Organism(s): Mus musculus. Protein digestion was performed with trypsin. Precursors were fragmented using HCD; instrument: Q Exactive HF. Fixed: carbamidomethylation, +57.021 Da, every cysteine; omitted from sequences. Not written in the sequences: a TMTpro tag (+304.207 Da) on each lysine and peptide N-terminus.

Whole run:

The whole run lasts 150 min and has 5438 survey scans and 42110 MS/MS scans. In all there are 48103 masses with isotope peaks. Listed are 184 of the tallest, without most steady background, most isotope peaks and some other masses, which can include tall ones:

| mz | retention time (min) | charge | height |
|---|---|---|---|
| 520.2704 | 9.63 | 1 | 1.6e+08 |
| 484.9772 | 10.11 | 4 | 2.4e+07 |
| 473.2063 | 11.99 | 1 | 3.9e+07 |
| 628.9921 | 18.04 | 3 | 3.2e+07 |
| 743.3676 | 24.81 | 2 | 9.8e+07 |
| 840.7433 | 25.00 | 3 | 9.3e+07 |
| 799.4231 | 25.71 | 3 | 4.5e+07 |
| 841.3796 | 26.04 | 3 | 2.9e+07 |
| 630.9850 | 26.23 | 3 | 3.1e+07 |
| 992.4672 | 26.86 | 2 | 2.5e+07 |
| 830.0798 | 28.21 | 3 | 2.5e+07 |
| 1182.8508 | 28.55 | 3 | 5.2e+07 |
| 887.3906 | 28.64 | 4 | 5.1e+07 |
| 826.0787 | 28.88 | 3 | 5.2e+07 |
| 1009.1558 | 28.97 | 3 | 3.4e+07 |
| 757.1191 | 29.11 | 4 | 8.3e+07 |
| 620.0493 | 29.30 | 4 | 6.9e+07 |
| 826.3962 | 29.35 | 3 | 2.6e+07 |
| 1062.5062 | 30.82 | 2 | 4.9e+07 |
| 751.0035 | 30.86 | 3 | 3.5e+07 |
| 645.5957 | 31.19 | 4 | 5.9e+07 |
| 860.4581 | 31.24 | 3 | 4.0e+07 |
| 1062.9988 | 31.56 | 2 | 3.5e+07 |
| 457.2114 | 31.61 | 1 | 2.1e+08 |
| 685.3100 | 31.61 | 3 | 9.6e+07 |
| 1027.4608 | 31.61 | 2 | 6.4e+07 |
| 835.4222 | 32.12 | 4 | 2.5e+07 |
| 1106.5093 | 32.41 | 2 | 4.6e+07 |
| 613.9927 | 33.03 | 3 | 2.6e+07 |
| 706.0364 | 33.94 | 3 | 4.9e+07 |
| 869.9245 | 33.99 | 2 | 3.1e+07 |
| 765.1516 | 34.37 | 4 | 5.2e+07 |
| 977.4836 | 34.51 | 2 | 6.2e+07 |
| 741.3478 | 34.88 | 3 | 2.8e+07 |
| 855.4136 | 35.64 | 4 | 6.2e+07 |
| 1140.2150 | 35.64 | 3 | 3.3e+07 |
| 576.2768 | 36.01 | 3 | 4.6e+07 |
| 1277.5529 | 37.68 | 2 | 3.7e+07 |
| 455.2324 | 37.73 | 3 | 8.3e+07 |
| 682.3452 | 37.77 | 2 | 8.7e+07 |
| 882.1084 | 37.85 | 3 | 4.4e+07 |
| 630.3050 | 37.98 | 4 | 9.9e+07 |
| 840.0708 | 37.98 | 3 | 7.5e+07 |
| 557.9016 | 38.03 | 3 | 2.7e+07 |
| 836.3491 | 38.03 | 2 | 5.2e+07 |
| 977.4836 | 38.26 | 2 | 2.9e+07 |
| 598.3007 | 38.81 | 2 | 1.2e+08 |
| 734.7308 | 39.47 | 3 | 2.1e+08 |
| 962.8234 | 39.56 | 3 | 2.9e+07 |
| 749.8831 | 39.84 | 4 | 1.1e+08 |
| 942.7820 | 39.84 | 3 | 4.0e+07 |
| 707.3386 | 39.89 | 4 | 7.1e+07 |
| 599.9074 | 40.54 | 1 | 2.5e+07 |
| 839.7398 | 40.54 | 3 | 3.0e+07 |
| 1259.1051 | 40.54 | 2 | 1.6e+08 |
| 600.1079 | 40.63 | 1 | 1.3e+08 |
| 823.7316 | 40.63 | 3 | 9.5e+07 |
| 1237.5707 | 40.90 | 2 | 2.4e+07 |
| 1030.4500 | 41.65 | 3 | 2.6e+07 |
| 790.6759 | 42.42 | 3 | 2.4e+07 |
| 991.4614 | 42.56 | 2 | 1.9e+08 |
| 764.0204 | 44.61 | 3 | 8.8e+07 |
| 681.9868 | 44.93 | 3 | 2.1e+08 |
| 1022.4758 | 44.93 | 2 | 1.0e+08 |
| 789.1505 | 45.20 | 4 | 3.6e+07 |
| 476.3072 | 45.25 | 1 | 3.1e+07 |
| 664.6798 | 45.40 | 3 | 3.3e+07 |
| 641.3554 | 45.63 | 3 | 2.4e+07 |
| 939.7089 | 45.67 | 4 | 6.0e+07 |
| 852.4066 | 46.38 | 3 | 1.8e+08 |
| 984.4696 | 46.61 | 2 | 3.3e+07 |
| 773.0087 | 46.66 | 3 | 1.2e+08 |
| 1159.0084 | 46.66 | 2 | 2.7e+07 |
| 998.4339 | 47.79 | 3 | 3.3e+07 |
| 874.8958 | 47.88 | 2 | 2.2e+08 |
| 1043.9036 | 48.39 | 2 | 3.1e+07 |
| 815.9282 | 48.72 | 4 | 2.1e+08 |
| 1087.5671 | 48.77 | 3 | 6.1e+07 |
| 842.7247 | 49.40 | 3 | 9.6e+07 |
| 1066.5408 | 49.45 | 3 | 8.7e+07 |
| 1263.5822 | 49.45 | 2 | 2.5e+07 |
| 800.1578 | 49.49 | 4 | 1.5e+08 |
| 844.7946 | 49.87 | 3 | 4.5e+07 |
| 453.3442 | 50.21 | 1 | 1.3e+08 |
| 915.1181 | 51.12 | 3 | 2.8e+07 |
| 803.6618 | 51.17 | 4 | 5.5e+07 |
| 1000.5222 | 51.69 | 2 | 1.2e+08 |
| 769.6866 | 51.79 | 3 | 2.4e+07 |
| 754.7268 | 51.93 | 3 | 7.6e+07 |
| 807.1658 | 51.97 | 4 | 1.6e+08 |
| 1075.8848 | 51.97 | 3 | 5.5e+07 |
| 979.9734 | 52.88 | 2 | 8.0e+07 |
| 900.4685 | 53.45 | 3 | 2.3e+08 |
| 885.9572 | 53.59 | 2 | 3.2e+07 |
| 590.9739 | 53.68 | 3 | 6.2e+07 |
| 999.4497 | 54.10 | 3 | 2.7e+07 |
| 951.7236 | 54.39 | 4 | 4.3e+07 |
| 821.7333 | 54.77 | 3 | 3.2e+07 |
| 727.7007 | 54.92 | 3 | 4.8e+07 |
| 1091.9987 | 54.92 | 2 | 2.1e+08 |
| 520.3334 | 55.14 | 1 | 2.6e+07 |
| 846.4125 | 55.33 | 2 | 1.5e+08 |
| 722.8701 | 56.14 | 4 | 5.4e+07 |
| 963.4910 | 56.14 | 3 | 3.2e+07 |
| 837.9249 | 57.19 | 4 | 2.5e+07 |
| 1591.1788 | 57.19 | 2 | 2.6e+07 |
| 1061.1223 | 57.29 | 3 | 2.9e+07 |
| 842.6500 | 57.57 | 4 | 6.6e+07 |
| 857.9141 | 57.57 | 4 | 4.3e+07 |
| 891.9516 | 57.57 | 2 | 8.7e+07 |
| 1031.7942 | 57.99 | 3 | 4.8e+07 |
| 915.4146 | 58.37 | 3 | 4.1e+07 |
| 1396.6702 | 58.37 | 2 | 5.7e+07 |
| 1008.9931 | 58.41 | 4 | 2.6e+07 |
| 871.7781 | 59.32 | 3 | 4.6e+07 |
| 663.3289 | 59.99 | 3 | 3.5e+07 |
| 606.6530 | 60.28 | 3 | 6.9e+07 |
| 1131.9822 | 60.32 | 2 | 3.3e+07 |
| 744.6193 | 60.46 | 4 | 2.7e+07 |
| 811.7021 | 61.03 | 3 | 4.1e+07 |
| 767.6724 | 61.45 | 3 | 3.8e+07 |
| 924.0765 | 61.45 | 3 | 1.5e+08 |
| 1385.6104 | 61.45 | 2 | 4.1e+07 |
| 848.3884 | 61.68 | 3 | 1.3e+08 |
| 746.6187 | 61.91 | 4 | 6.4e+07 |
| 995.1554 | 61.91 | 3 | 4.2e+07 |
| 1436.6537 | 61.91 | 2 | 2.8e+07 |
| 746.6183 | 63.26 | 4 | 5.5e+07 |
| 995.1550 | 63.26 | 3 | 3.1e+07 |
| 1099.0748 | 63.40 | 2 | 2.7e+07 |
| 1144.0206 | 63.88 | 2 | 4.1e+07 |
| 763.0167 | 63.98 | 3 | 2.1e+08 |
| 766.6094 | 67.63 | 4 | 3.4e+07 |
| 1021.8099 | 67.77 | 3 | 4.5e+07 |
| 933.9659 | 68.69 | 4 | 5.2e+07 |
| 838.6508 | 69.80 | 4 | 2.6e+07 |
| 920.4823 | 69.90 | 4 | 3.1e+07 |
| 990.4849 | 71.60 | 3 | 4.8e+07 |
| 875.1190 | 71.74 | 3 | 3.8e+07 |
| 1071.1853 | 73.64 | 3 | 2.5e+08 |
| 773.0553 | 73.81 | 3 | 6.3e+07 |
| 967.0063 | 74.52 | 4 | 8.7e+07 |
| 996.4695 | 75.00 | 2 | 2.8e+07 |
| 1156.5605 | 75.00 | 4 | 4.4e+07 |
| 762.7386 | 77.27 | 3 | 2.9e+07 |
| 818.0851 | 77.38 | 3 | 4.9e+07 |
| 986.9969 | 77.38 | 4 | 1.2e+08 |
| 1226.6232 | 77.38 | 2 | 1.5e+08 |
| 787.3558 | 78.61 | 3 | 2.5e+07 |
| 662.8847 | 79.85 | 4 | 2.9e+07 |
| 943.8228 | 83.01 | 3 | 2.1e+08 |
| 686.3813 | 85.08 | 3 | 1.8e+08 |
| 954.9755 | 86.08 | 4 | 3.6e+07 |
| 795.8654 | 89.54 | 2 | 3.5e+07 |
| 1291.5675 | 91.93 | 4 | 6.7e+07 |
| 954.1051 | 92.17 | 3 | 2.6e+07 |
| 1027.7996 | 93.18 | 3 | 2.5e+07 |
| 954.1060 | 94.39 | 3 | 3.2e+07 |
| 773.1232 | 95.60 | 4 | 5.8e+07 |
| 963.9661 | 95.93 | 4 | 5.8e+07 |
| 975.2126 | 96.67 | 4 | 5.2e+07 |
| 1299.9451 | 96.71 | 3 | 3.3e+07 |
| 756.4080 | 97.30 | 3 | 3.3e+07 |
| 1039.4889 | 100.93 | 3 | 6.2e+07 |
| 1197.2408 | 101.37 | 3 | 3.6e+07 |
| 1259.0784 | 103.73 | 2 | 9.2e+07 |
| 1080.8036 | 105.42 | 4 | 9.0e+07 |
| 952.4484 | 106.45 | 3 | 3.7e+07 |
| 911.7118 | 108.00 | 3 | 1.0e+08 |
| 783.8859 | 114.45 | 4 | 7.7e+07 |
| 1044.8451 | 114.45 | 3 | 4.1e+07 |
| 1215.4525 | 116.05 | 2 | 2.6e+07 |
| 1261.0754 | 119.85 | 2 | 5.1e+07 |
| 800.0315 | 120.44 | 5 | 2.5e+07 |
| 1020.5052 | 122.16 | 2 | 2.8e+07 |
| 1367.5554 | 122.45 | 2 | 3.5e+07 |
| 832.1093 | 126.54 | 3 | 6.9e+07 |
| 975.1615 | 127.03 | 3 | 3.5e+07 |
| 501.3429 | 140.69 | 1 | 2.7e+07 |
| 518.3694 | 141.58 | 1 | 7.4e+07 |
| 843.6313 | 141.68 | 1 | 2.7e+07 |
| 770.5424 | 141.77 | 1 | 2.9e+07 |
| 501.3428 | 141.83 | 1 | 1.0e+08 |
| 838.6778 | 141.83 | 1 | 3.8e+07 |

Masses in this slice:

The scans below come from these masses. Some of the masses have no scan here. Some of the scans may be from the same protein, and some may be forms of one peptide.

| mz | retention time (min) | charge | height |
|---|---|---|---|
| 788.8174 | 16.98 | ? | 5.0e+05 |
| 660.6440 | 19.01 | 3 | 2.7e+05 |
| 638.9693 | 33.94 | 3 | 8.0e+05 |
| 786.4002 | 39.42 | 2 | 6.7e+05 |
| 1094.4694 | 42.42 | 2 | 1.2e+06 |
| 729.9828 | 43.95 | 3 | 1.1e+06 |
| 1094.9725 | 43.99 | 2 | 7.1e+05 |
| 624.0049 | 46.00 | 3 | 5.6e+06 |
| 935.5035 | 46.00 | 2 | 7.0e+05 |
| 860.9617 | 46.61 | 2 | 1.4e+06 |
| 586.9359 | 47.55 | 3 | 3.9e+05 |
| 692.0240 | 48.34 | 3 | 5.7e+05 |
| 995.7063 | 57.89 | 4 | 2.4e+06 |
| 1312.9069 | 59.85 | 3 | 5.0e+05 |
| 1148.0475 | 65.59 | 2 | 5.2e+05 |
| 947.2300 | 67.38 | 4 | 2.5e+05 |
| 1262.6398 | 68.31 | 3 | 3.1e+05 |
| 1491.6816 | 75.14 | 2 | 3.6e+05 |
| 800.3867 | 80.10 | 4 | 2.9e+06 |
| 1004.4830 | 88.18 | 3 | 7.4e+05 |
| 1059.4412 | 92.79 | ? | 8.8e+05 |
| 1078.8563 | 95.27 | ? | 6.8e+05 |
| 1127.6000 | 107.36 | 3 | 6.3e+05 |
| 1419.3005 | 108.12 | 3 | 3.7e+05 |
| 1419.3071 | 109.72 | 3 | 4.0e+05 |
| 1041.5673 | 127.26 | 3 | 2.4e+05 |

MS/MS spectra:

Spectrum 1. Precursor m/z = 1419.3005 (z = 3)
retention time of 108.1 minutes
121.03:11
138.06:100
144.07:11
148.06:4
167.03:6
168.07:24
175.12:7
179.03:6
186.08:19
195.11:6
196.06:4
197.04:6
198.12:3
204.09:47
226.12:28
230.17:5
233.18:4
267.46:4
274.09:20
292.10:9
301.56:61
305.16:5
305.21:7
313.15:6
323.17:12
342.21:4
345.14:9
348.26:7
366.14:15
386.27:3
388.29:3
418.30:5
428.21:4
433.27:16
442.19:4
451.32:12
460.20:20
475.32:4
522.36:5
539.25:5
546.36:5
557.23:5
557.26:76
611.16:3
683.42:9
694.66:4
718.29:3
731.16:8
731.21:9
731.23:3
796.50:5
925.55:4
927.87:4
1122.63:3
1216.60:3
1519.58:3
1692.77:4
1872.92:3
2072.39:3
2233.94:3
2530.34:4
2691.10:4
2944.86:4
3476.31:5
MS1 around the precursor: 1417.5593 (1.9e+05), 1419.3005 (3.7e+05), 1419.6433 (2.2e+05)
Best candidate: QLHIEGAS(+79.97)LELS(+79.97)DDDTESKTSDVN(+0.98)DTQPPQSE with an M+1 precursor (speculative); or QLHIEGAS(+79.97)LELSDDDTESKTS(+79.97)DVNDTQPPQSE with an M+2 precursor (speculative); or QLHIEGAS(+79.97)LELSDDDTES(+79.97)KTSDVNDTQPPQSE with an M+2 precursor (speculative); or QLHIEGAS(+79.97)LELS(+79.97)DDDTESKTSDVNDTQPPQSE with an M+2 precursor (speculative)
Protein: Myosin-10 (Myh10, Q61879), if the peptide is right
Annotated peaks for the first candidate: {"557.26": "y5", "460.20": "y4", "433.27": "b1", "323.17": "internal QPP", "683.42": "b3", "345.14": "y3-H2O", "305.21": "intact tag", "313.15": "internal PQS", "546.36": "b2", "796.50": "b4", "539.25": "y5-H2O", "442.19": "y4-H2O", "148.06": "y1", "342.21": "b3 2+", "925.55": "b5", "1122.63": "b8-H3PO4"}

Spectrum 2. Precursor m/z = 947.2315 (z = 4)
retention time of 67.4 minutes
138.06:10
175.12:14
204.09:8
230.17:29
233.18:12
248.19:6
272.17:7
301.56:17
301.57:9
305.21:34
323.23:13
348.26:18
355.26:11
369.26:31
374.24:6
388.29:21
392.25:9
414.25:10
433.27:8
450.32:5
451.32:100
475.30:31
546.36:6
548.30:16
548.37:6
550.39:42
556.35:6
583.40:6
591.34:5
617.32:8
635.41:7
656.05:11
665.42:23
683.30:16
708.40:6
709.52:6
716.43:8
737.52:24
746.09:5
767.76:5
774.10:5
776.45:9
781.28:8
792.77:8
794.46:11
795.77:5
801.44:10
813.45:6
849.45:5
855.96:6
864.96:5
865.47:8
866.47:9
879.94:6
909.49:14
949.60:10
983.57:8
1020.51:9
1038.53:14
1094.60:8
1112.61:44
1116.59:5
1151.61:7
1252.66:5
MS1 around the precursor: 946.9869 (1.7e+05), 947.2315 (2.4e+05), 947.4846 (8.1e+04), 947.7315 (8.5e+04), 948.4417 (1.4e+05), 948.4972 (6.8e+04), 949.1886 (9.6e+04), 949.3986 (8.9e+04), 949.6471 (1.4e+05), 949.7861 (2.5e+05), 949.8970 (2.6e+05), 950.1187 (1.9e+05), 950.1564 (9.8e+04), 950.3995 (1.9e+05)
Best candidate: KPDGVKES(+79.97)TES(+79.97)SNTTIEDEDVK with an M+1 precursor (speculative); or KPDGVKES(+79.97)TESS(+79.97)NTTIEDEDVK with an M+1 precursor (speculative); or KPDGVKEST(+79.97)ESS(+79.97)NTTIEDEDVK with an M+1 precursor (speculative); or KPDGVKEST(+79.97)ES(+79.97)SNTTIEDEDVK with an M+1 precursor (speculative)
The doubt is over which residue is modified.
Protein: Calcium/calmodulin-dependent protein kinase type II subunit delta (Camk2d, Q6PHZ2), if the peptide is right
Annotated peaks for the first candidate: {"451.32": "y1", "550.39": "y2", "305.21": "intact tag", "369.26": "b1 2+", "475.30": "b3 2+", "737.52": "b1", "665.42": "y3", "1038.53": "y6", "909.49": "y5", "794.46": "y4", "949.60": "b3", "776.45": "y4-H2O", "1020.51": "y6-H2O", "983.57": "b10-H3PO4 2+", "1151.61": "y7", "709.52": "a1", "556.35": "b7 3+", "1252.66": "y8"}

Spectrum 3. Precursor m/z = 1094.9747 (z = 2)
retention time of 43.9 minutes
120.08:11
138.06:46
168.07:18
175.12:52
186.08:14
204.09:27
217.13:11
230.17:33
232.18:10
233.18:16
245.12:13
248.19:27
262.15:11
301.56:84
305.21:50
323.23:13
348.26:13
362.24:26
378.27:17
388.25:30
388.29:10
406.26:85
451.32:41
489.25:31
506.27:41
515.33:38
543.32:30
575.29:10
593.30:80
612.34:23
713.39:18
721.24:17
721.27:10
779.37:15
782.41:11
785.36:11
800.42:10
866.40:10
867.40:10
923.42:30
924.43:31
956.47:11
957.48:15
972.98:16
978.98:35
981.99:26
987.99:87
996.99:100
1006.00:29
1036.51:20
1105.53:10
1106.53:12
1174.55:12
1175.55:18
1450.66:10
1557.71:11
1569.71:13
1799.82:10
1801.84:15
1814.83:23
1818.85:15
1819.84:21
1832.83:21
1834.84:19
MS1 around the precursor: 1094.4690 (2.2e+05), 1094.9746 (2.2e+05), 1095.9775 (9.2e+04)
Best candidate: THS(+79.97)TSSS(+79.97)IGSGESPFSR with an M+1 precursor (tentative); or THSTSS(+79.97)S(+79.97)IGSGESPFSR with an M+1 precursor (speculative); or THST(+79.97)SSS(+79.97)IGSGESPFSR with an M+1 precursor (speculative); or THSTS(+79.97)SS(+79.97)IGSGESPFSR with an M+1 precursor (speculative)
The doubt is over which residue is modified.
Protein: Protein NDRG3 (Ndrg3, Q9QYF9)
Annotated peaks for the first candidate: {"406.26": "b1", "593.30": "y5", "175.12": "y1", "305.21": "intact tag", "506.27": "y4", "515.33": "a2", "924.43": "y9 M+1", "489.25": "y4-NH3", "543.32": "b2", "923.42": "y9", "612.34": "b3-H3PO4", "1036.51": "y10", "713.39": "b4-H3PO4", "378.27": "a1", "779.37": "y7", "245.12": "y2-NH3", "1106.53": "y11-H3PO4 M+1", "120.08": "immonium F", "262.15": "y2", "800.42": "b5-H3PO4", "575.29": "y5-H2O", "867.40": "y8 M+1", "1105.53": "y11-H3PO4", "866.40": "y8"}

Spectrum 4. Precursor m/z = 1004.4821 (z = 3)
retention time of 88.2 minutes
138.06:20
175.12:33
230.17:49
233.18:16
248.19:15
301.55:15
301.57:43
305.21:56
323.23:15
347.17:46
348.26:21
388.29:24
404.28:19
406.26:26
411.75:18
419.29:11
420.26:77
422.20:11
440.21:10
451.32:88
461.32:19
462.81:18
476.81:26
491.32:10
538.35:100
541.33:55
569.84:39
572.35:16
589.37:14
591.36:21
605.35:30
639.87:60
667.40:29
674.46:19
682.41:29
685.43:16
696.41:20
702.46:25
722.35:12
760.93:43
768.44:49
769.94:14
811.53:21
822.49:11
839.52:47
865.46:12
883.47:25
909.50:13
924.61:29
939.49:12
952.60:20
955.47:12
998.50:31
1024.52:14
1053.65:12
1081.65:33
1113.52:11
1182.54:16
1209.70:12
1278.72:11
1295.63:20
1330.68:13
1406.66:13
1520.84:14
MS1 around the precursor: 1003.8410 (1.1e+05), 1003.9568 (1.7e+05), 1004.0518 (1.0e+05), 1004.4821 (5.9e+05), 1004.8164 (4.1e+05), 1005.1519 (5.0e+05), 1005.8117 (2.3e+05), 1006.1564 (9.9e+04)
Best candidate: RQLHIEGAS(+79.97)LELS(+79.97)DDDTESK (firm)
Protein: Myosin-10 (Myh10, Q61879)
Annotated peaks: {"538.35": "y2", "451.32": "y1", "420.26": "b4 2+", "639.87": "b9-H3PO4 2+", "305.21": "intact tag", "541.33": "b6 2+", "768.44": "y4", "839.52": "b4", "760.93": "b11-H3PO4 2+", "569.84": "b7 2+", "1081.65": "b6", "998.50": "y6", "605.35": "b8 2+", "667.40": "y3", "924.61": "a5", "476.81": "b5 2+", "702.46": "b3", "883.47": "y5", "811.53": "a4", "952.60": "b5", "696.41": "b10-H3PO4 2+", "1295.63": "y9-H3PO4", "674.46": "a3", "461.32": "b1", "411.75": "b4-NH3 2+", "1182.54": "y8-H3PO4", "685.43": "b3-NH3", "572.35": "b2-NH3", "1520.84": "b11-H3PO4", "589.37": "b2", "1209.70": "b8", "1053.65": "a6", "865.46": "y5-H2O", "1278.72": "b9-H3PO4", "1113.52": "y7", "822.49": "b4-NH3"}

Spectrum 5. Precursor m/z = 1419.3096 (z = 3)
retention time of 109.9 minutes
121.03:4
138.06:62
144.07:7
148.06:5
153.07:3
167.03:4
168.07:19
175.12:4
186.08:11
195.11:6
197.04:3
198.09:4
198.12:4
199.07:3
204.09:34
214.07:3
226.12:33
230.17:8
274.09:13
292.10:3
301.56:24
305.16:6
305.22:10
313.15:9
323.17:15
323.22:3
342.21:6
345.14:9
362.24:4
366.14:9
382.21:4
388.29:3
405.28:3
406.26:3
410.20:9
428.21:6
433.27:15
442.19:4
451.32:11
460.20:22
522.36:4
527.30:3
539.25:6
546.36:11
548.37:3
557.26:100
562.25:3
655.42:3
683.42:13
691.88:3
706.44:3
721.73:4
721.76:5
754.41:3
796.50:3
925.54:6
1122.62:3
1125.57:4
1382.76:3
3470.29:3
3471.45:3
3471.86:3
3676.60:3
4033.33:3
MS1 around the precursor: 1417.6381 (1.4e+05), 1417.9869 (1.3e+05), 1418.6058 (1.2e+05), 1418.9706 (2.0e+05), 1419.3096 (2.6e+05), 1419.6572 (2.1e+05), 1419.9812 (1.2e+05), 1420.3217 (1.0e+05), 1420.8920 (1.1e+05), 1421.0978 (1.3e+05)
Best candidate: QLHIEGASLELS(+79.97)DDDTESKTS(+79.97)DVNDTQPPQSE with an M+2 precursor (speculative); or QLHIEGASLELSDDDTES(+79.97)KTS(+79.97)DVNDTQPPQSE with an M+2 precursor (speculative); or QLHIEGASLELS(+79.97)DDDTES(+79.97)KTSDVNDTQPPQSE with an M+2 precursor (speculative); or QLHIEGASLELS(+79.97)DDDTESKT(+79.97)SDVNDTQPPQSE with an M+2 precursor (speculative)
The doubt is over which residue is modified.
Protein: Myosin-10 (Myh10, Q61879), if the peptide is right
Annotated peaks for the first candidate: {"557.26": "y5", "460.20": "y4", "433.27": "b1", "323.17": "internal QPP", "683.42": "b3", "546.36": "b2", "305.22": "intact tag", "410.20": "internal PPQS", "313.15": "internal PQS", "345.14": "y3-H2O", "539.25": "y5-H2O", "925.54": "b5", "342.21": "b3 2+", "148.06": "y1", "442.19": "y4-H2O", "527.30": "b7 2+", "691.88": "b10 2+", "655.42": "a3", "405.28": "a1", "796.50": "b4", "1122.62": "b8-H2O", "1382.76": "b10"}

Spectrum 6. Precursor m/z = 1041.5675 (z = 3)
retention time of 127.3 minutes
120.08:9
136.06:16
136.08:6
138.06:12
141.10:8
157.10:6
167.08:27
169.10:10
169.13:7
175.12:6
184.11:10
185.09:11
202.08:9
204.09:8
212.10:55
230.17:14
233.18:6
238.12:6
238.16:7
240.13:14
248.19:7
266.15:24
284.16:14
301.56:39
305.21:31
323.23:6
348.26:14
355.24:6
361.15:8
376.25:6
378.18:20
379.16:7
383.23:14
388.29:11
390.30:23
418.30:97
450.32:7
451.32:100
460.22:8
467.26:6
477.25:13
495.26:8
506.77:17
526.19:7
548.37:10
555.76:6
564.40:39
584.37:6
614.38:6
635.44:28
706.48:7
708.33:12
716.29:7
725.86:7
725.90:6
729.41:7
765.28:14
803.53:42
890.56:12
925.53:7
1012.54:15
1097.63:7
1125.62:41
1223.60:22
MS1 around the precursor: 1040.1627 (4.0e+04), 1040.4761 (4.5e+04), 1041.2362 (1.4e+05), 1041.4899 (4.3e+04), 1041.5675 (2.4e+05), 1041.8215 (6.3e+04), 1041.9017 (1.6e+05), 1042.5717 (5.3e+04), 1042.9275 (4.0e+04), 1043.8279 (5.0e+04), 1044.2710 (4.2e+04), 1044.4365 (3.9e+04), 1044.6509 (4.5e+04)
Best candidate: LPS(+79.97)QGNELPNPSVVLSTNSPAALK with an M+1 precursor (good)
Protein: Rho guanine nucleotide exchange factor 26 (Arhgef26, D3YYY8)
Annotated peaks: {"451.32": "y1", "418.30": "b1", "212.10": "internal PN", "803.53": "y5", "1125.62": "b8-H3PO4", "564.40": "y2", "305.21": "intact tag", "635.44": "y3", "167.08": "internal PS-H2O", "266.15": "internal PSV-H2O", "390.30": "a1", "1223.60": "b8", "1012.54": "b7-H3PO4", "284.16": "internal PSV", "240.13": "internal PAA", "383.23": "internal PSVV", "890.56": "y6", "185.09": "internal PS", "184.11": "internal PN-CO", "169.10": "internal PA", "202.08": "internal NS", "495.26": "internal PNPSV", "141.10": "internal PA-CO", "706.48": "y4", "584.37": "b3-H3PO4", "157.10": "internal PS-CO"}

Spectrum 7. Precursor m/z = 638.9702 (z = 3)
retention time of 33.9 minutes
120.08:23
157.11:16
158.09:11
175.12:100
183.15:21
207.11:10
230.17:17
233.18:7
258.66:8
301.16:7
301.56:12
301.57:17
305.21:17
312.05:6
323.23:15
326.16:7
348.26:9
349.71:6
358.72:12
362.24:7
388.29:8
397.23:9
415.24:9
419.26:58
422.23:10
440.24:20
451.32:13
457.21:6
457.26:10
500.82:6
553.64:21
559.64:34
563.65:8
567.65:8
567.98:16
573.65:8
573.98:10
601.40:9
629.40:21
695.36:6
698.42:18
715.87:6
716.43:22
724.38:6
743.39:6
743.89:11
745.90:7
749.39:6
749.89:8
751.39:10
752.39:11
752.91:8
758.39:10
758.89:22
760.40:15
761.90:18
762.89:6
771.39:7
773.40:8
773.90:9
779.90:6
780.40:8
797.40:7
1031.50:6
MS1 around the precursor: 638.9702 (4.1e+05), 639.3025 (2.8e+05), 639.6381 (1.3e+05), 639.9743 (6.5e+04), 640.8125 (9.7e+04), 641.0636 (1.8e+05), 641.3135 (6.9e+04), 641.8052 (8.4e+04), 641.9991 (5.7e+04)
Best candidate: GGPISFS(+79.97)SSRS(+79.97)GRR (speculative); or GGPISFSS(+79.97)SRS(+79.97)GRR (speculative); or GGPISFSSS(+79.97)RS(+79.97)GRR (speculative); or GGPISFS(+79.97)S(+79.97)SRSGRR (speculative)
The doubt is over which residue is modified.
Protein: Myosin-10 (Myh10, Q61879), if the peptide is right
Annotated peaks for the first candidate: {"175.12": "y1", "419.26": "b2", "120.08": "immonium F", "716.43": "b5", "629.40": "b4", "698.42": "b5-H2O", "305.21": "intact tag", "157.11": "y1-H2O", "158.09": "y1-NH3", "457.26": "y4-H3PO4", "601.40": "a4", "362.24": "b1"}

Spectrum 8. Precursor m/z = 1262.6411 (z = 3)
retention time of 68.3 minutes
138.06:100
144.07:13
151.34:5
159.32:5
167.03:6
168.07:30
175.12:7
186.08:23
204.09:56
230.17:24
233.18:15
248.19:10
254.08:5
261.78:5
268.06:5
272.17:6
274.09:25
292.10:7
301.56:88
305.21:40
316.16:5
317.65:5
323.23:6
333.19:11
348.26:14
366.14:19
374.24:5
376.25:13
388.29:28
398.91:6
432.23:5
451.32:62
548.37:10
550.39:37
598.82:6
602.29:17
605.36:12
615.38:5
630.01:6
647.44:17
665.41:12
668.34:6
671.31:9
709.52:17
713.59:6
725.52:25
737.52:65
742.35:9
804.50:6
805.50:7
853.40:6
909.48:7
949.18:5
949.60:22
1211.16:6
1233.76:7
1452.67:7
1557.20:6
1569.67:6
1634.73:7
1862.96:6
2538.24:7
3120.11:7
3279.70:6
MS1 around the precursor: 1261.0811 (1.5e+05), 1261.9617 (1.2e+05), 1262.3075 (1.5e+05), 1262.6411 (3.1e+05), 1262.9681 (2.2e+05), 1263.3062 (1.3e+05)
Best candidate: KPDGVKESTES(+79.97)S(+79.97)NTTIEDEDVK with an M+1 precursor (speculative); or KPDGVKESTES(+79.97)SNT(+79.97)TIEDEDVK with an M+1 precursor (speculative); or KPDGVKES(+79.97)TESS(+79.97)NTTIEDEDVK with an M+1 precursor (speculative); or KPDGVKES(+79.97)TES(+79.97)SNTTIEDEDVK with an M+1 precursor (speculative)
The doubt is over which residue is modified.
Protein: Calcium/calmodulin-dependent protein kinase type II subunit delta (Camk2d, Q6PHZ2), if the peptide is right
Annotated peaks for the first candidate: {"737.52": "b1", "451.32": "y1", "305.21": "intact tag", "550.39": "y2", "949.60": "b3", "709.52": "a1", "665.41": "y3", "909.48": "y5"}

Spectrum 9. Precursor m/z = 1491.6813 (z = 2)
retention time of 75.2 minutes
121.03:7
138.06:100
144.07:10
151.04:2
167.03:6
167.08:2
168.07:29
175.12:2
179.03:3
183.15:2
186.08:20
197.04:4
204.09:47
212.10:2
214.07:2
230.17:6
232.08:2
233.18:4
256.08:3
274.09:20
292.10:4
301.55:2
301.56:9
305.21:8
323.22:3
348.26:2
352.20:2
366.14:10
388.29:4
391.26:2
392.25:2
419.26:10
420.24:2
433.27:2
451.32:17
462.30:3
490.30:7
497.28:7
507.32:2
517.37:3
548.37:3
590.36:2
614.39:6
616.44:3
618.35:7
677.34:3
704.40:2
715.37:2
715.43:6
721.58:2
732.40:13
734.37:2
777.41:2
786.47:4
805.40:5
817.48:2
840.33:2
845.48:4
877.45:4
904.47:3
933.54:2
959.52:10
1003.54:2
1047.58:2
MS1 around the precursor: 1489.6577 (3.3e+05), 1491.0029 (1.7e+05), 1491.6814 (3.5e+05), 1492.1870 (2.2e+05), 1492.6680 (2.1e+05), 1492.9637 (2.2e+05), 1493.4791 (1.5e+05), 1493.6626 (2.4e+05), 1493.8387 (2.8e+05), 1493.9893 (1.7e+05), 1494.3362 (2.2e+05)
Best candidate: no confident match

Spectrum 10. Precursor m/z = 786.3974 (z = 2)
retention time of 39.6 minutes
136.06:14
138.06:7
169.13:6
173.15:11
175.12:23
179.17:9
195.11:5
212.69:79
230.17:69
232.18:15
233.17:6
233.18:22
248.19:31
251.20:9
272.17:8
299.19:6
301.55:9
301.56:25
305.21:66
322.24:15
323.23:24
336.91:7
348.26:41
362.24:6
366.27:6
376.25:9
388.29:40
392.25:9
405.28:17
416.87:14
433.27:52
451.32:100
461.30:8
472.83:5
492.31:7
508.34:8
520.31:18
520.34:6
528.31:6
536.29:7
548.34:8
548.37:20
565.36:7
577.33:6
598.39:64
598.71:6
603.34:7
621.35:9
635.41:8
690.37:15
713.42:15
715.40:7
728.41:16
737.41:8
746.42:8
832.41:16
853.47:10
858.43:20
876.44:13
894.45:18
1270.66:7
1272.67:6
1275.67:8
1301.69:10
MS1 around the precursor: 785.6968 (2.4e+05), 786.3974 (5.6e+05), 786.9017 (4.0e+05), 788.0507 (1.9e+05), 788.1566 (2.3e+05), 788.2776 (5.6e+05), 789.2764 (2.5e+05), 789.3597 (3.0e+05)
Best candidate: QSTS(+79.97)ADFK (good)
Protein: Poly(A) binding protein, cytoplasmic 1-like 2A (Pabpc1l2a, A0ABA7IW68)
Annotated peaks: {"451.32": "y1", "305.21": "intact tag", "598.39": "y2", "433.27": "b1", "520.31": "b2", "405.28": "a1", "713.42": "y3", "690.37": "b4-H3PO4", "876.44": "b6-H3PO4", "853.47": "y5-H3PO4", "621.35": "b3", "737.41": "precursor-H3PO4 2+", "492.31": "a2", "603.34": "b3-H2O"}

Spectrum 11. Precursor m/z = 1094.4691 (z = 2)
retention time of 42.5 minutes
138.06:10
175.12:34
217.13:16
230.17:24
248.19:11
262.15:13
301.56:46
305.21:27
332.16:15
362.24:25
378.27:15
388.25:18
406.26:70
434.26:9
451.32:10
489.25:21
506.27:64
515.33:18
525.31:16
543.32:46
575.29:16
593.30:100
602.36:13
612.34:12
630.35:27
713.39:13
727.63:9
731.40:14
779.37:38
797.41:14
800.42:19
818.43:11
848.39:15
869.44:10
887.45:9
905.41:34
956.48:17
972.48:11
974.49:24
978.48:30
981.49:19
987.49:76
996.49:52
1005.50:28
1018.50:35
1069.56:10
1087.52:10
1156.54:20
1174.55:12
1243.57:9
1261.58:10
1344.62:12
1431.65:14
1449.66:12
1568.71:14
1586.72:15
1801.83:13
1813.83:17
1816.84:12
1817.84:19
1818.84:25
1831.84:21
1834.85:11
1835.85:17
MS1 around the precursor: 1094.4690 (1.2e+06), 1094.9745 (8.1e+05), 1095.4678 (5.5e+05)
Best candidate: THSTSSS(+79.97)IGS(+79.97)GESPFSR (tentative); or THSTSS(+79.97)SIGS(+79.97)GESPFSR (speculative); or THSTSSS(+79.97)IGSGES(+79.97)PFSR (speculative)
The doubt is over which residue is modified.
Protein: Protein NDRG3 (Ndrg3, Q9QYF9)
Annotated peaks for the first candidate: {"593.30": "y5", "406.26": "b1", "506.27": "y4", "543.32": "b2", "779.37": "y7", "1018.50": "y10-H3PO4", "905.41": "y9-H3PO4", "175.12": "y1", "630.35": "b3", "305.21": "intact tag", "974.49": "b7-H3PO4", "489.25": "y4-NH3", "800.42": "b5-H2O", "515.33": "a2", "525.31": "b2-H2O", "575.29": "y5-H2O", "378.27": "a1", "848.39": "y8-H3PO4", "332.16": "internal SPF", "731.40": "b4", "262.15": "y2", "713.39": "b4-H2O", "602.36": "a3", "612.34": "b3-H2O", "818.43": "b5", "887.45": "b6-H2O"}

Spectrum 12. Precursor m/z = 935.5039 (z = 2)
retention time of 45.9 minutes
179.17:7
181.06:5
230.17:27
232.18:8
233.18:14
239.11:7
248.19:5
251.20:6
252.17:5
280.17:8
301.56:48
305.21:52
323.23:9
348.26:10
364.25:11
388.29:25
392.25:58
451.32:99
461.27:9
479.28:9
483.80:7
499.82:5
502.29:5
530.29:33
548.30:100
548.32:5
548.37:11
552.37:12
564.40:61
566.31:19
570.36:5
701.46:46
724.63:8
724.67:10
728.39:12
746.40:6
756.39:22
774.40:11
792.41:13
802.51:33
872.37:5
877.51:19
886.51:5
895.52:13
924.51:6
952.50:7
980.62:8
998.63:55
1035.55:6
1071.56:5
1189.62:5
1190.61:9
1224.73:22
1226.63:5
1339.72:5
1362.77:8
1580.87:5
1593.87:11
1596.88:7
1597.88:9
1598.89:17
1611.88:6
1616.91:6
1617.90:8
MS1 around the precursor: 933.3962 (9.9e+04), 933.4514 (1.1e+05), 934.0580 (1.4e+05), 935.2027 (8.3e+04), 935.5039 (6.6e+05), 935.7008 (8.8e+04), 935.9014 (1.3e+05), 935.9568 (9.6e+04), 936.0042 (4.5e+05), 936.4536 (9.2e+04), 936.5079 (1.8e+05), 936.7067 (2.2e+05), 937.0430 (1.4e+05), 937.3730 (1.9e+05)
Best candidate: SSS(+79.97)PEPVTHLK (firm)
Protein: Rho GTPase-activating protein 1 (Arhgap1, Q5FWK3)
Annotated peaks: {"548.30": "b3-H3PO4", "451.32": "y1", "564.40": "y2", "392.25": "b1", "998.63": "y6", "305.21": "intact tag", "701.46": "y3", "802.51": "y4", "1224.73": "y8", "774.40": "b5-H3PO4", "364.25": "a1", "461.27": "b2-H2O", "479.28": "b2", "980.62": "y6-H2O", "239.11": "internal TH", "872.37": "b5", "548.32": "internal PVTHL", "499.82": "y6 2+", "1071.56": "b8-H3PO4", "886.51": "precursor-H3PO4 2+"}

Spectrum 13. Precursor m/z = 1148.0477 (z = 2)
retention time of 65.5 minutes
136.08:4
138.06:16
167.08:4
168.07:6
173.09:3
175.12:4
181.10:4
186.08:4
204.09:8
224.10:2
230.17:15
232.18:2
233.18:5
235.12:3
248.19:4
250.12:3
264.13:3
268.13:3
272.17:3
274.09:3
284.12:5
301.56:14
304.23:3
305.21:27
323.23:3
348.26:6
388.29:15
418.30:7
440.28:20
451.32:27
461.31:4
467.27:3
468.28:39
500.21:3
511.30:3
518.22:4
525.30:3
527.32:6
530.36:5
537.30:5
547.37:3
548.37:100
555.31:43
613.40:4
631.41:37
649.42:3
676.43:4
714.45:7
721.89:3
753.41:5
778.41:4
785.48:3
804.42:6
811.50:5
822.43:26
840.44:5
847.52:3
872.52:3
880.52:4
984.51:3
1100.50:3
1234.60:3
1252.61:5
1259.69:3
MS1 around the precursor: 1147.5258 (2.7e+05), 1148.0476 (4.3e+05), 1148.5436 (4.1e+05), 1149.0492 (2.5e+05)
Best candidate: YSPTSPT(+79.97)YS(+79.97)PTTPK (speculative); or YSPTS(+79.97)PTYS(+79.97)PTTPK (speculative); or YSPTSPTY(+79.97)S(+79.97)PTTPK (speculative); or YSPTS(+79.97)PT(+79.97)YSPTTPK (speculative)
The doubt is over which residue is modified.
Protein: DNA-directed RNA polymerase II subunit RPB1 (Polr2a, P08775), if the peptide is right
Annotated peaks for the first candidate: {"548.37": "y2", "555.31": "b2", "468.28": "b1", "631.41": "y3-H2O", "451.32": "y1", "305.21": "intact tag", "822.43": "b5-H2O", "440.28": "a1", "527.32": "a2", "753.41": "b4", "537.30": "b2-H2O", "530.36": "y2-H2O", "840.44": "b5", "136.08": "immonium Y", "649.42": "y3", "847.52": "y5", "1100.50": "b7-H2O"}

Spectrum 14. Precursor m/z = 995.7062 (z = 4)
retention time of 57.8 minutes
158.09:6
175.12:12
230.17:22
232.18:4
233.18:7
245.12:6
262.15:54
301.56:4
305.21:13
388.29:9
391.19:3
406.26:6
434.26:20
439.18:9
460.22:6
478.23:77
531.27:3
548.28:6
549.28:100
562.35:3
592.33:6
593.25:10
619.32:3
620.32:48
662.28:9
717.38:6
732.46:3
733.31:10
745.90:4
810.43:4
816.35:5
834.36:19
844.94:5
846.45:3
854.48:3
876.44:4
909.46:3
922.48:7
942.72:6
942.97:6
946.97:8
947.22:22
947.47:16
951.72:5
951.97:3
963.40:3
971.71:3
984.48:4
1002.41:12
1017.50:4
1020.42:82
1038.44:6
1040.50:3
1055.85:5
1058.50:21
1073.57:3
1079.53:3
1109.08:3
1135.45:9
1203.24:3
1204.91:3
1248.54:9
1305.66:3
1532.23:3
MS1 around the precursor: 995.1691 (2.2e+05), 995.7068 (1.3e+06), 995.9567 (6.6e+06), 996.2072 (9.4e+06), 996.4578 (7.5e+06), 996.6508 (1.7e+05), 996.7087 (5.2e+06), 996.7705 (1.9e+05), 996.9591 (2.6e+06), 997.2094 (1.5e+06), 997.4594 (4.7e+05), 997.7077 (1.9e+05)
Best candidate: unidentified

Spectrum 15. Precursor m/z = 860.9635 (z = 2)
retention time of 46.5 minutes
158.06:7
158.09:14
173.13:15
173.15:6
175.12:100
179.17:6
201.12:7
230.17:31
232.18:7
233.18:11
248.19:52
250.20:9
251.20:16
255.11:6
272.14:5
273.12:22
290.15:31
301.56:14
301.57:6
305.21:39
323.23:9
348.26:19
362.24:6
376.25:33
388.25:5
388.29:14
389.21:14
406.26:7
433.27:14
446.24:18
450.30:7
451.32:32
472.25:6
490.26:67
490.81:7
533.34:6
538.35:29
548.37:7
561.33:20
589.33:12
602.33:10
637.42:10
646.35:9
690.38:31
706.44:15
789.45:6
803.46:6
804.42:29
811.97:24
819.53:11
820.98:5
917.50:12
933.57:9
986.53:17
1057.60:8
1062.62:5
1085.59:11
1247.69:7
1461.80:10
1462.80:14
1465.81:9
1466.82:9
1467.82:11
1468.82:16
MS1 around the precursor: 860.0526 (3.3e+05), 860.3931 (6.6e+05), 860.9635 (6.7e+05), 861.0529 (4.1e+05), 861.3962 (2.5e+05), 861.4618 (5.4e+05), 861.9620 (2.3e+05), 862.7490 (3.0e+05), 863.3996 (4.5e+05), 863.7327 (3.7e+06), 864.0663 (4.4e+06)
Best candidate: AGQENIS(+79.97)VSK (firm)
Protein: Sodium/potassium-transporting ATPase subunit alpha-2 (Atp1a2, Q6PIE5)
Annotated peaks: {"305.21": "intact tag", "376.25": "b1", "451.32": "y1", "690.38": "b4", "538.35": "y2", "804.42": "b5", "811.97": "precursor-H3PO4 2+", "561.33": "b3", "348.26": "a1", "986.53": "b7-H3PO4", "706.44": "y4-H3PO4", "433.27": "b2", "917.50": "b6", "1085.59": "b8-H3PO4", "819.53": "y5-H3PO4", "637.42": "y3", "933.57": "y6-H3PO4", "1247.69": "y9-H3PO4", "533.34": "a3", "1062.62": "y7-H3PO4"}

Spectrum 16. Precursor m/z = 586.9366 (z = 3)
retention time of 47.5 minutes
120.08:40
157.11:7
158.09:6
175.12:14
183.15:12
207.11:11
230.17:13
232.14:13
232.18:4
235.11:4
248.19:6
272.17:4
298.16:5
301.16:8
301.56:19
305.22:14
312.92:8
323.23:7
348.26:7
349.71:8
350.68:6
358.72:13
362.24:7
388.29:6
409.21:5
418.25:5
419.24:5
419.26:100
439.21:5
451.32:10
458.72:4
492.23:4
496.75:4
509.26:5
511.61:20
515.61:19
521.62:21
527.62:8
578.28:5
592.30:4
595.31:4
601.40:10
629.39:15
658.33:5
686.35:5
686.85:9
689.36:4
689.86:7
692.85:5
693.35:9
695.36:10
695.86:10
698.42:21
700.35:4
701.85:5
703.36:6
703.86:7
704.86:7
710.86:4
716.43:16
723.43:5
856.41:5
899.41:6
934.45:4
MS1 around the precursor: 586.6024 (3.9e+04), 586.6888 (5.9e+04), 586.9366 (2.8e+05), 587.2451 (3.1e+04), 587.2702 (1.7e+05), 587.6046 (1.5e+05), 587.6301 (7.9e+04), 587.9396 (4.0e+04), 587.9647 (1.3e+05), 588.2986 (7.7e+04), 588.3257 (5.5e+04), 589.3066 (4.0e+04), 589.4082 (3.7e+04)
Best candidate: GGPISFSSS(+79.97)RS(+79.97)GR (speculative); or GGPISFS(+79.97)SSRS(+79.97)GR (speculative); or GGPISFSS(+79.97)SRS(+79.97)GR (speculative)
The doubt is over which residue is modified.
Protein: Myosin-10 (Myh10, Q61879)
Annotated peaks for the first candidate: {"419.26": "b2", "120.08": "immonium F", "698.42": "b5-H2O", "716.43": "b5", "629.39": "b4", "175.12": "y1", "305.22": "intact tag", "232.14": "y2", "601.40": "a4", "301.16": "y3-H3PO4", "362.24": "b1", "157.11": "y1-H2O", "158.09": "y1-NH3"}

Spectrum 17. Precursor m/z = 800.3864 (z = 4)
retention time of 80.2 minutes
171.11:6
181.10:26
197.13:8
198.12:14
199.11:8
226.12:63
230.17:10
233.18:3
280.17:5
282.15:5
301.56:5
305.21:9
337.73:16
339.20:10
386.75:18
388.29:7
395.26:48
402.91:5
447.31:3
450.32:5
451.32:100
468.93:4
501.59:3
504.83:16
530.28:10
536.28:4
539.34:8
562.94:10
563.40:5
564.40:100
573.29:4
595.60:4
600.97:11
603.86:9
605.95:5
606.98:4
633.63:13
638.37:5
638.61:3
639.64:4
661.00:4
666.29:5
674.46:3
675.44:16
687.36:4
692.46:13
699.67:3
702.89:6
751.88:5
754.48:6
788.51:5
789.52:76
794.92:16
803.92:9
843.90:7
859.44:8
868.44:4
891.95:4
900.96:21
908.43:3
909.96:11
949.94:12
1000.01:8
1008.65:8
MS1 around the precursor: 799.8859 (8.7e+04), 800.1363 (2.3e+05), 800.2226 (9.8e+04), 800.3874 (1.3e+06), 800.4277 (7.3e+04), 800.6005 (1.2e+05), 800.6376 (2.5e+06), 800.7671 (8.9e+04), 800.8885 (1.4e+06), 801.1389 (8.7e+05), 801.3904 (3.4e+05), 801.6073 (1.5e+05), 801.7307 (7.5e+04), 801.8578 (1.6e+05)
Best candidate: KRDS(+79.97)ES(+79.97)ESDET(+79.97)PTVPQLK (tentative); or KRDS(+79.97)ES(+79.97)ES(+79.97)DETPTVPQLK (speculative); or KRDS(+79.97)ES(+79.97)ESDETPT(+79.97)VPQLK (speculative)
The doubt is over which residue is modified.
Protein: H/ACA ribonucleoprotein complex subunit DKC1 (Dkc1, Q9ESX5)
Annotated peaks for the first candidate: {"451.32": "y1", "564.40": "y2", "789.52": "y4", "226.12": "internal PQ", "395.26": "y4 2+", "181.10": "internal PT-H2O", "386.75": "y4-NH3 2+", "504.83": "b3 2+", "675.44": "y3-NH3", "198.12": "internal PQ-CO", "692.46": "y3", "339.20": "internal PQL", "305.21": "intact tag", "603.86": "b5-H3PO4 2+", "539.34": "b4-H3PO4 2+", "197.13": "internal VP", "199.11": "internal PT", "1008.65": "b3", "171.11": "internal PT-CO", "751.88": "b7-H3PO4 2+", "687.36": "b6-H3PO4 2+", "447.31": "b2 2+", "674.46": "y3-H2O"}

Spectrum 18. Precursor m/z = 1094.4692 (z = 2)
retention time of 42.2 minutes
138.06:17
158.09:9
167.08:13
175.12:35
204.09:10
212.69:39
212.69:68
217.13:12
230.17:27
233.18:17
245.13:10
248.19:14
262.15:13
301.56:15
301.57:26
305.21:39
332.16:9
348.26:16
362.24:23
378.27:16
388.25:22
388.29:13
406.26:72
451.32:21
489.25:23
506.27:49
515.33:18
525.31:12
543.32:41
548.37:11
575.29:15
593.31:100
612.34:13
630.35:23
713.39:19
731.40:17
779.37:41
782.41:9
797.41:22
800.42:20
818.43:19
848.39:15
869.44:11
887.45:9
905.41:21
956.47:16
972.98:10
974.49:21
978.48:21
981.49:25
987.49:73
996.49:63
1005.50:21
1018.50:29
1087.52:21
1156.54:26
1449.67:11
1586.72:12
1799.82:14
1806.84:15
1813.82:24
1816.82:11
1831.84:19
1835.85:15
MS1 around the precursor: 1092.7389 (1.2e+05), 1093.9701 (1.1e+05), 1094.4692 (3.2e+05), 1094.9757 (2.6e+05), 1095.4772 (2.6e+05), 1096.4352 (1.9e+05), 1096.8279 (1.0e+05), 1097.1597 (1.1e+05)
Best candidate: THSTSSS(+79.97)IGS(+79.97)GESPFSR (tentative); or THSTSS(+79.97)SIGS(+79.97)GESPFSR (speculative); or THSTSSS(+79.97)IGSGES(+79.97)PFSR (speculative)
The doubt is over which residue is modified.
Protein: Protein NDRG3 (Ndrg3, Q9QYF9)
Annotated peaks for the first candidate: {"593.31": "y5", "406.26": "b1", "506.27": "y4", "779.37": "y7", "543.32": "b2", "305.21": "intact tag", "175.12": "y1", "1018.50": "y10-H3PO4", "630.35": "b3", "489.25": "y4-NH3", "974.49": "b7-H3PO4", "905.41": "y9-H3PO4", "800.42": "b5-H2O", "818.43": "b5", "713.39": "b4-H2O", "515.33": "a2", "731.40": "b4", "378.27": "a1", "575.29": "y5-H2O", "848.39": "y8-H3PO4", "612.34": "b3-H2O", "262.15": "y2", "217.13": "internal PF-CO", "525.31": "b2-H2O", "245.13": "internal PF", "332.16": "internal SPF", "887.45": "b6-H2O", "158.09": "y1-NH3"}

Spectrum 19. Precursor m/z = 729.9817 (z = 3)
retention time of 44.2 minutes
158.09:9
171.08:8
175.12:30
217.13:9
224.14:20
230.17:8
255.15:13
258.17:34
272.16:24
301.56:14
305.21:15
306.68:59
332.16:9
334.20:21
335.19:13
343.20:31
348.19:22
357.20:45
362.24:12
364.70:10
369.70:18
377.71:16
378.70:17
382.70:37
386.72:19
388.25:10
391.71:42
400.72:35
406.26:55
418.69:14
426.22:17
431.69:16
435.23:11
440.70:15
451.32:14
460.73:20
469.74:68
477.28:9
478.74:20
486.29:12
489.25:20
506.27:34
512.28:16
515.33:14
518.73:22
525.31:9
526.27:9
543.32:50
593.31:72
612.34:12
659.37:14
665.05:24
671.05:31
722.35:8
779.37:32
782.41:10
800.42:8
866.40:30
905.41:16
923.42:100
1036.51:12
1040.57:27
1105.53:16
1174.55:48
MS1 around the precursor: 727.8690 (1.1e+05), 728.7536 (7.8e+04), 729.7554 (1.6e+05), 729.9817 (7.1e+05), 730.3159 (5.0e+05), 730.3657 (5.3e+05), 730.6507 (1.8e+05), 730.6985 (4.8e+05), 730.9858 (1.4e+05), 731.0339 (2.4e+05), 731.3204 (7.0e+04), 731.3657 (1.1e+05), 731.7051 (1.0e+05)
Best candidate: THS(+79.97)TSSS(+79.97)IGSGESPFSR (fair); or THS(+79.97)TSS(+79.97)SIGSGESPFSR (speculative)
The doubt is over which residue is modified.
Protein: Protein NDRG3 (Ndrg3, Q9QYF9)
Annotated peaks for the first candidate: {"923.42": "y9", "593.31": "y5", "306.68": "b3-H3PO4 2+", "406.26": "b1", "543.32": "b2", "357.20": "b4-H3PO4 2+", "400.72": "b5-H3PO4 2+", "506.27": "y4", "779.37": "y7", "866.40": "y8", "175.12": "y1", "272.16": "b2 2+", "489.25": "y4-NH3", "1105.53": "y11-H3PO4", "905.41": "y9-H2O", "305.21": "intact tag", "440.70": "b5-H2O 2+", "515.33": "a2", "612.34": "b3-H3PO4", "1036.51": "y10", "158.09": "y1-NH3", "332.16": "internal SPF", "525.31": "b2-H2O", "800.42": "b5-H3PO4", "722.35": "y6"}

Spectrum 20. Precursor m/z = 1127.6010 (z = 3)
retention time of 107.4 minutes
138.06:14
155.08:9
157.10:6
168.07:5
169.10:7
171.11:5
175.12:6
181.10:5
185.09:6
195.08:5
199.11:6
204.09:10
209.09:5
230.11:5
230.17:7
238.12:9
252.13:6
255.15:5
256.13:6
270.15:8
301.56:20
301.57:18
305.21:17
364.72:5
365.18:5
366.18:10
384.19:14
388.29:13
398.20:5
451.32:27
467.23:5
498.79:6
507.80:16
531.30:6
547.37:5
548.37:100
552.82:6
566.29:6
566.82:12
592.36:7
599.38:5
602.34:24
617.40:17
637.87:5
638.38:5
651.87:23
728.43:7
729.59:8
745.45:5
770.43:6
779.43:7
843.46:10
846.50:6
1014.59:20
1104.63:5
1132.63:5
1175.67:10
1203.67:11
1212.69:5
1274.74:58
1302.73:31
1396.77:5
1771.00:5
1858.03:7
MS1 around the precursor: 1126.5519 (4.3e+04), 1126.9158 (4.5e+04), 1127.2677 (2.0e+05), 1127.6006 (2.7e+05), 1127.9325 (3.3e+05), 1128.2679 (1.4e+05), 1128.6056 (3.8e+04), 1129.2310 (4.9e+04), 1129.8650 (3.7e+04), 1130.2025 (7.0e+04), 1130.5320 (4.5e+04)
Best candidate: no confident match

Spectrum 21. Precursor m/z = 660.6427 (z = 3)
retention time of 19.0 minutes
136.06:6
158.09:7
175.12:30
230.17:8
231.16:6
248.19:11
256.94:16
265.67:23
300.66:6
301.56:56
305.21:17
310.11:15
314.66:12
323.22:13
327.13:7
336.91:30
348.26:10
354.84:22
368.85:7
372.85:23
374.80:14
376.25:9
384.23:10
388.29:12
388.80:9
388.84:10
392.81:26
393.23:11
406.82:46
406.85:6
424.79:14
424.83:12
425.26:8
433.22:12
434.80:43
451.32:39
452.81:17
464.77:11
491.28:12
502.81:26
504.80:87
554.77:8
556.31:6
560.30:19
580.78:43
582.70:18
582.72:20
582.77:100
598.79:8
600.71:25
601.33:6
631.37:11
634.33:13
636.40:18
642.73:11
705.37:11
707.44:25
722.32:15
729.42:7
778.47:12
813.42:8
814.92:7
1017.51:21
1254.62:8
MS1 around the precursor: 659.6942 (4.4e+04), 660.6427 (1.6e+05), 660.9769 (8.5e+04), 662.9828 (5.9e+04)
Best candidate: RS(+79.97)PAS(+79.97)PSQAPYAQR (good)
Protein: Cytoplasmic polyadenylation element-binding protein 3 (Cpeb3, Q7TN99)
Annotated peaks: {"175.12": "y1", "265.67": "b2-H3PO4 2+", "1017.51": "y9", "305.21": "intact tag", "722.32": "b10 2+", "634.33": "y5", "314.66": "b2 2+", "433.22": "b5-H3PO4 2+", "705.37": "y6", "1254.62": "y12-H3PO4", "158.09": "y1-NH3", "231.16": "b1 2+"}

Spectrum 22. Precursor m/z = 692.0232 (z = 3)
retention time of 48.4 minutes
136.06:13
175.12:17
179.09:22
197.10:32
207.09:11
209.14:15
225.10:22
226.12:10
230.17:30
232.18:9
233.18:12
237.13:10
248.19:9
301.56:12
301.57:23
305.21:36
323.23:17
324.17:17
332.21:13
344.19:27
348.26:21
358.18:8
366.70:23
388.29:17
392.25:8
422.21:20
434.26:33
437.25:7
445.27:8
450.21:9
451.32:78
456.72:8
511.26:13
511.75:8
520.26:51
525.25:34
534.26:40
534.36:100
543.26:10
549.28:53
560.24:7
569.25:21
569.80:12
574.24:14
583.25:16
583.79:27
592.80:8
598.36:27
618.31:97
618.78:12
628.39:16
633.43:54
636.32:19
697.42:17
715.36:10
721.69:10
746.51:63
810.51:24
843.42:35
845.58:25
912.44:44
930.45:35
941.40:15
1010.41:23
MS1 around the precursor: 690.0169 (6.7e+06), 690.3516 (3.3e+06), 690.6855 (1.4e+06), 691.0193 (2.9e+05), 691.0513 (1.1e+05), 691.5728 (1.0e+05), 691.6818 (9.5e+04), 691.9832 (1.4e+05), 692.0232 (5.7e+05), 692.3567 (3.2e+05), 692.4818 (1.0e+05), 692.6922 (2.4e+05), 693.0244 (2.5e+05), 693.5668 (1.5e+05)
Best candidate: EDS(+79.97)PQSHVLVM(+15.99)K (firm)
Protein: Sodium/potassium-transporting ATPase subunit alpha-2 (Atp1a2, Q6PIE5)
Annotated peaks: {"534.36": "y2-CH4SO", "618.31": "b3-H3PO4", "451.32": "y1", "746.51": "y4-CH4SO", "633.43": "y3-CH4SO", "549.28": "b2", "534.26": "b7-H3PO4 2+", "305.21": "intact tag", "930.45": "b6-H3PO4", "843.42": "b5-H3PO4", "434.26": "b1", "583.79": "b8-H3PO4 2+", "598.36": "y2", "845.58": "y5-CH4SO", "810.51": "y4", "1010.41": "b6-H2O", "324.17": "internal SHV", "697.42": "y3", "583.25": "b7 2+", "941.40": "b5", "574.24": "b7-H2O 2+", "715.36": "b4-H3PO4", "450.21": "internal PQSH", "437.25": "internal SHVL"}

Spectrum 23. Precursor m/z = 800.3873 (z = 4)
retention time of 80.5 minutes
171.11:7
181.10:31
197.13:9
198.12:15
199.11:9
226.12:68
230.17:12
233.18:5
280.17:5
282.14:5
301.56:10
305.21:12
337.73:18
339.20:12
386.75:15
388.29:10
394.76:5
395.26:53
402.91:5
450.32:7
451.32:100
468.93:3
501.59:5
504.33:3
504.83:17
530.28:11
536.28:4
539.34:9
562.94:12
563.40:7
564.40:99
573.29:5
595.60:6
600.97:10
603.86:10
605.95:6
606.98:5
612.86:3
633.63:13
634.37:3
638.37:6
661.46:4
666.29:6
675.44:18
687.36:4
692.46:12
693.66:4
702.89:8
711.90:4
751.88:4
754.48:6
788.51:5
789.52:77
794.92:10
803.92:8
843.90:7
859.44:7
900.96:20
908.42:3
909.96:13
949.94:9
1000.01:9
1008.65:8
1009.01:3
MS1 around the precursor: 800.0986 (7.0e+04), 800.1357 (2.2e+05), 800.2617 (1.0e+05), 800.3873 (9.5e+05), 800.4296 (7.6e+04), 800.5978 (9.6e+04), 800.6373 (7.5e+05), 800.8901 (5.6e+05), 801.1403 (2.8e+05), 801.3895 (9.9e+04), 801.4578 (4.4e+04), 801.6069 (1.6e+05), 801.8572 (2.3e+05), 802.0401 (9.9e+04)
Best candidate: KRDS(+79.97)ES(+79.97)ESDET(+79.97)PTVPQLK (tentative); or KRDS(+79.97)ES(+79.97)ES(+79.97)DETPTVPQLK (speculative); or KRDS(+79.97)ES(+79.97)ESDETPT(+79.97)VPQLK (speculative)
The doubt is over which residue is modified.
Protein: H/ACA ribonucleoprotein complex subunit DKC1 (Dkc1, Q9ESX5)
Annotated peaks for the first candidate: {"451.32": "y1", "564.40": "y2", "789.52": "y4", "226.12": "internal PQ", "395.26": "y4 2+", "181.10": "internal PT-H2O", "675.44": "y3-NH3", "504.83": "b3 2+", "386.75": "y4-NH3 2+", "198.12": "internal PQ-CO", "305.21": "intact tag", "692.46": "y3", "339.20": "internal PQL", "603.86": "b5-H3PO4 2+", "539.34": "b4-H3PO4 2+", "199.11": "internal PT", "197.13": "internal VP", "1008.65": "b3", "171.11": "internal PT-CO", "687.36": "b6-H3PO4 2+", "751.88": "b7-H3PO4 2+"}

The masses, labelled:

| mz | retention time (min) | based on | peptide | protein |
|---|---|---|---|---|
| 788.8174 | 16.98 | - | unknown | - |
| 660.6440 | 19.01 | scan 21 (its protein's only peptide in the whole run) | RS(+79.97)PAS(+79.97)PSQAPYAQR | Cpeb3 (rests on one peptide) |
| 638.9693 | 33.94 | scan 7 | GGPISFS(+79.97)SSRS(+79.97)GRR (only a guess) | Myh10, if the peptide is right |
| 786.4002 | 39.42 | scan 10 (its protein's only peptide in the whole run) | QSTS(+79.97)ADFK | Pabpc1l2a (rests on one peptide) |
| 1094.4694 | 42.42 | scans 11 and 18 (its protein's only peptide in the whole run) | THSTSSS(+79.97)IGS(+79.97)GESPFSR (site uncertain) | Ndrg3 (rests on one peptide) |
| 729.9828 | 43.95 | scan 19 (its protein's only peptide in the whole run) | THS(+79.97)TSSS(+79.97)IGSGESPFSR (site uncertain) | Ndrg3 (rests on one peptide) |
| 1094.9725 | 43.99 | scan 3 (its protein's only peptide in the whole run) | THS(+79.97)TSSS(+79.97)IGSGESPFSR with an M+1 precursor (site uncertain) | Ndrg3 (rests on one peptide) |
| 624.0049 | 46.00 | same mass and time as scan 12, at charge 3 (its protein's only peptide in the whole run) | SSS(+79.97)PEPVTHLK | Arhgap1 (rests on one peptide) |
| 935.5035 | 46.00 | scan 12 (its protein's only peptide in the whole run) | SSS(+79.97)PEPVTHLK | Arhgap1 (rests on one peptide) |
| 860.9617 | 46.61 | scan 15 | AGQENIS(+79.97)VSK | Atp1a2 |
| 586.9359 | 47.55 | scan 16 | GGPISFSSS(+79.97)RS(+79.97)GR (site uncertain) | Myh10 |
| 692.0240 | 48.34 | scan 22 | EDS(+79.97)PQSHVLVM(+15.99)K | Atp1a2 |
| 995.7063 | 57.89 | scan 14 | unknown | - |
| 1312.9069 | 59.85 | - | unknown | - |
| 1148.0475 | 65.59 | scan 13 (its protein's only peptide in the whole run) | YSPTSPT(+79.97)YS(+79.97)PTTPK (only a guess) | Polr2a, if the peptide is right (rests on one peptide) |
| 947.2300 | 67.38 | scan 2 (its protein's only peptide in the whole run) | KPDGVKES(+79.97)TES(+79.97)SNTTIEDEDVK with an M+1 precursor (only a guess) | Camk2d, if the peptide is right (rests on one peptide) |
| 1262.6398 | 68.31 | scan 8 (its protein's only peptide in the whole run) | KPDGVKESTES(+79.97)S(+79.97)NTTIEDEDVK with an M+1 precursor (only a guess) | Camk2d, if the peptide is right (rests on one peptide) |
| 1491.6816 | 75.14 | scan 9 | unknown | - |
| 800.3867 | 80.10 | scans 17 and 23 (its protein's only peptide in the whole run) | KRDS(+79.97)ES(+79.97)ESDET(+79.97)PTVPQLK (site uncertain) | Dkc1 (rests on one peptide) |
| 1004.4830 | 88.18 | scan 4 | RQLHIEGAS(+79.97)LELS(+79.97)DDDTESK | Myh10 |
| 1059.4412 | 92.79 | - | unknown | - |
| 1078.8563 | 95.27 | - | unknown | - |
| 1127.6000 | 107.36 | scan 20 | unknown | - |
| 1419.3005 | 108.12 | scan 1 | QLHIEGAS(+79.97)LELS(+79.97)DDDTESKTSDVN(+0.98)DTQPPQSE with an M+1 precursor (only a guess) | Myh10, if the peptide is right |
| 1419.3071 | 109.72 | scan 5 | QLHIEGASLELS(+79.97)DDDTESKTS(+79.97)DVNDTQPPQSE with an M+2 precursor (only a guess) | Myh10, if the peptide is right |
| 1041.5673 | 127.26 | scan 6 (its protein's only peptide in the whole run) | LPS(+79.97)QGNELPNPSVVLSTNSPAALK with an M+1 precursor | Arhgef26 (rests on one peptide) |

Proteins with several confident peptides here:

- Scans 4 and 16: 2 peptides of Myosin-10 (Myh10, Q61879). These scans cover residues 1931-1963 of its 1976 residues. Scans 1, 5 and 7 may belong here too.
- Scans 15 and 22: 2 peptides of Sodium/potassium-transporting ATPase subunit alpha-2 (Atp1a2, Q6PIE5). These scans cover residues 433-442 and 494-505 of its 1020 residues.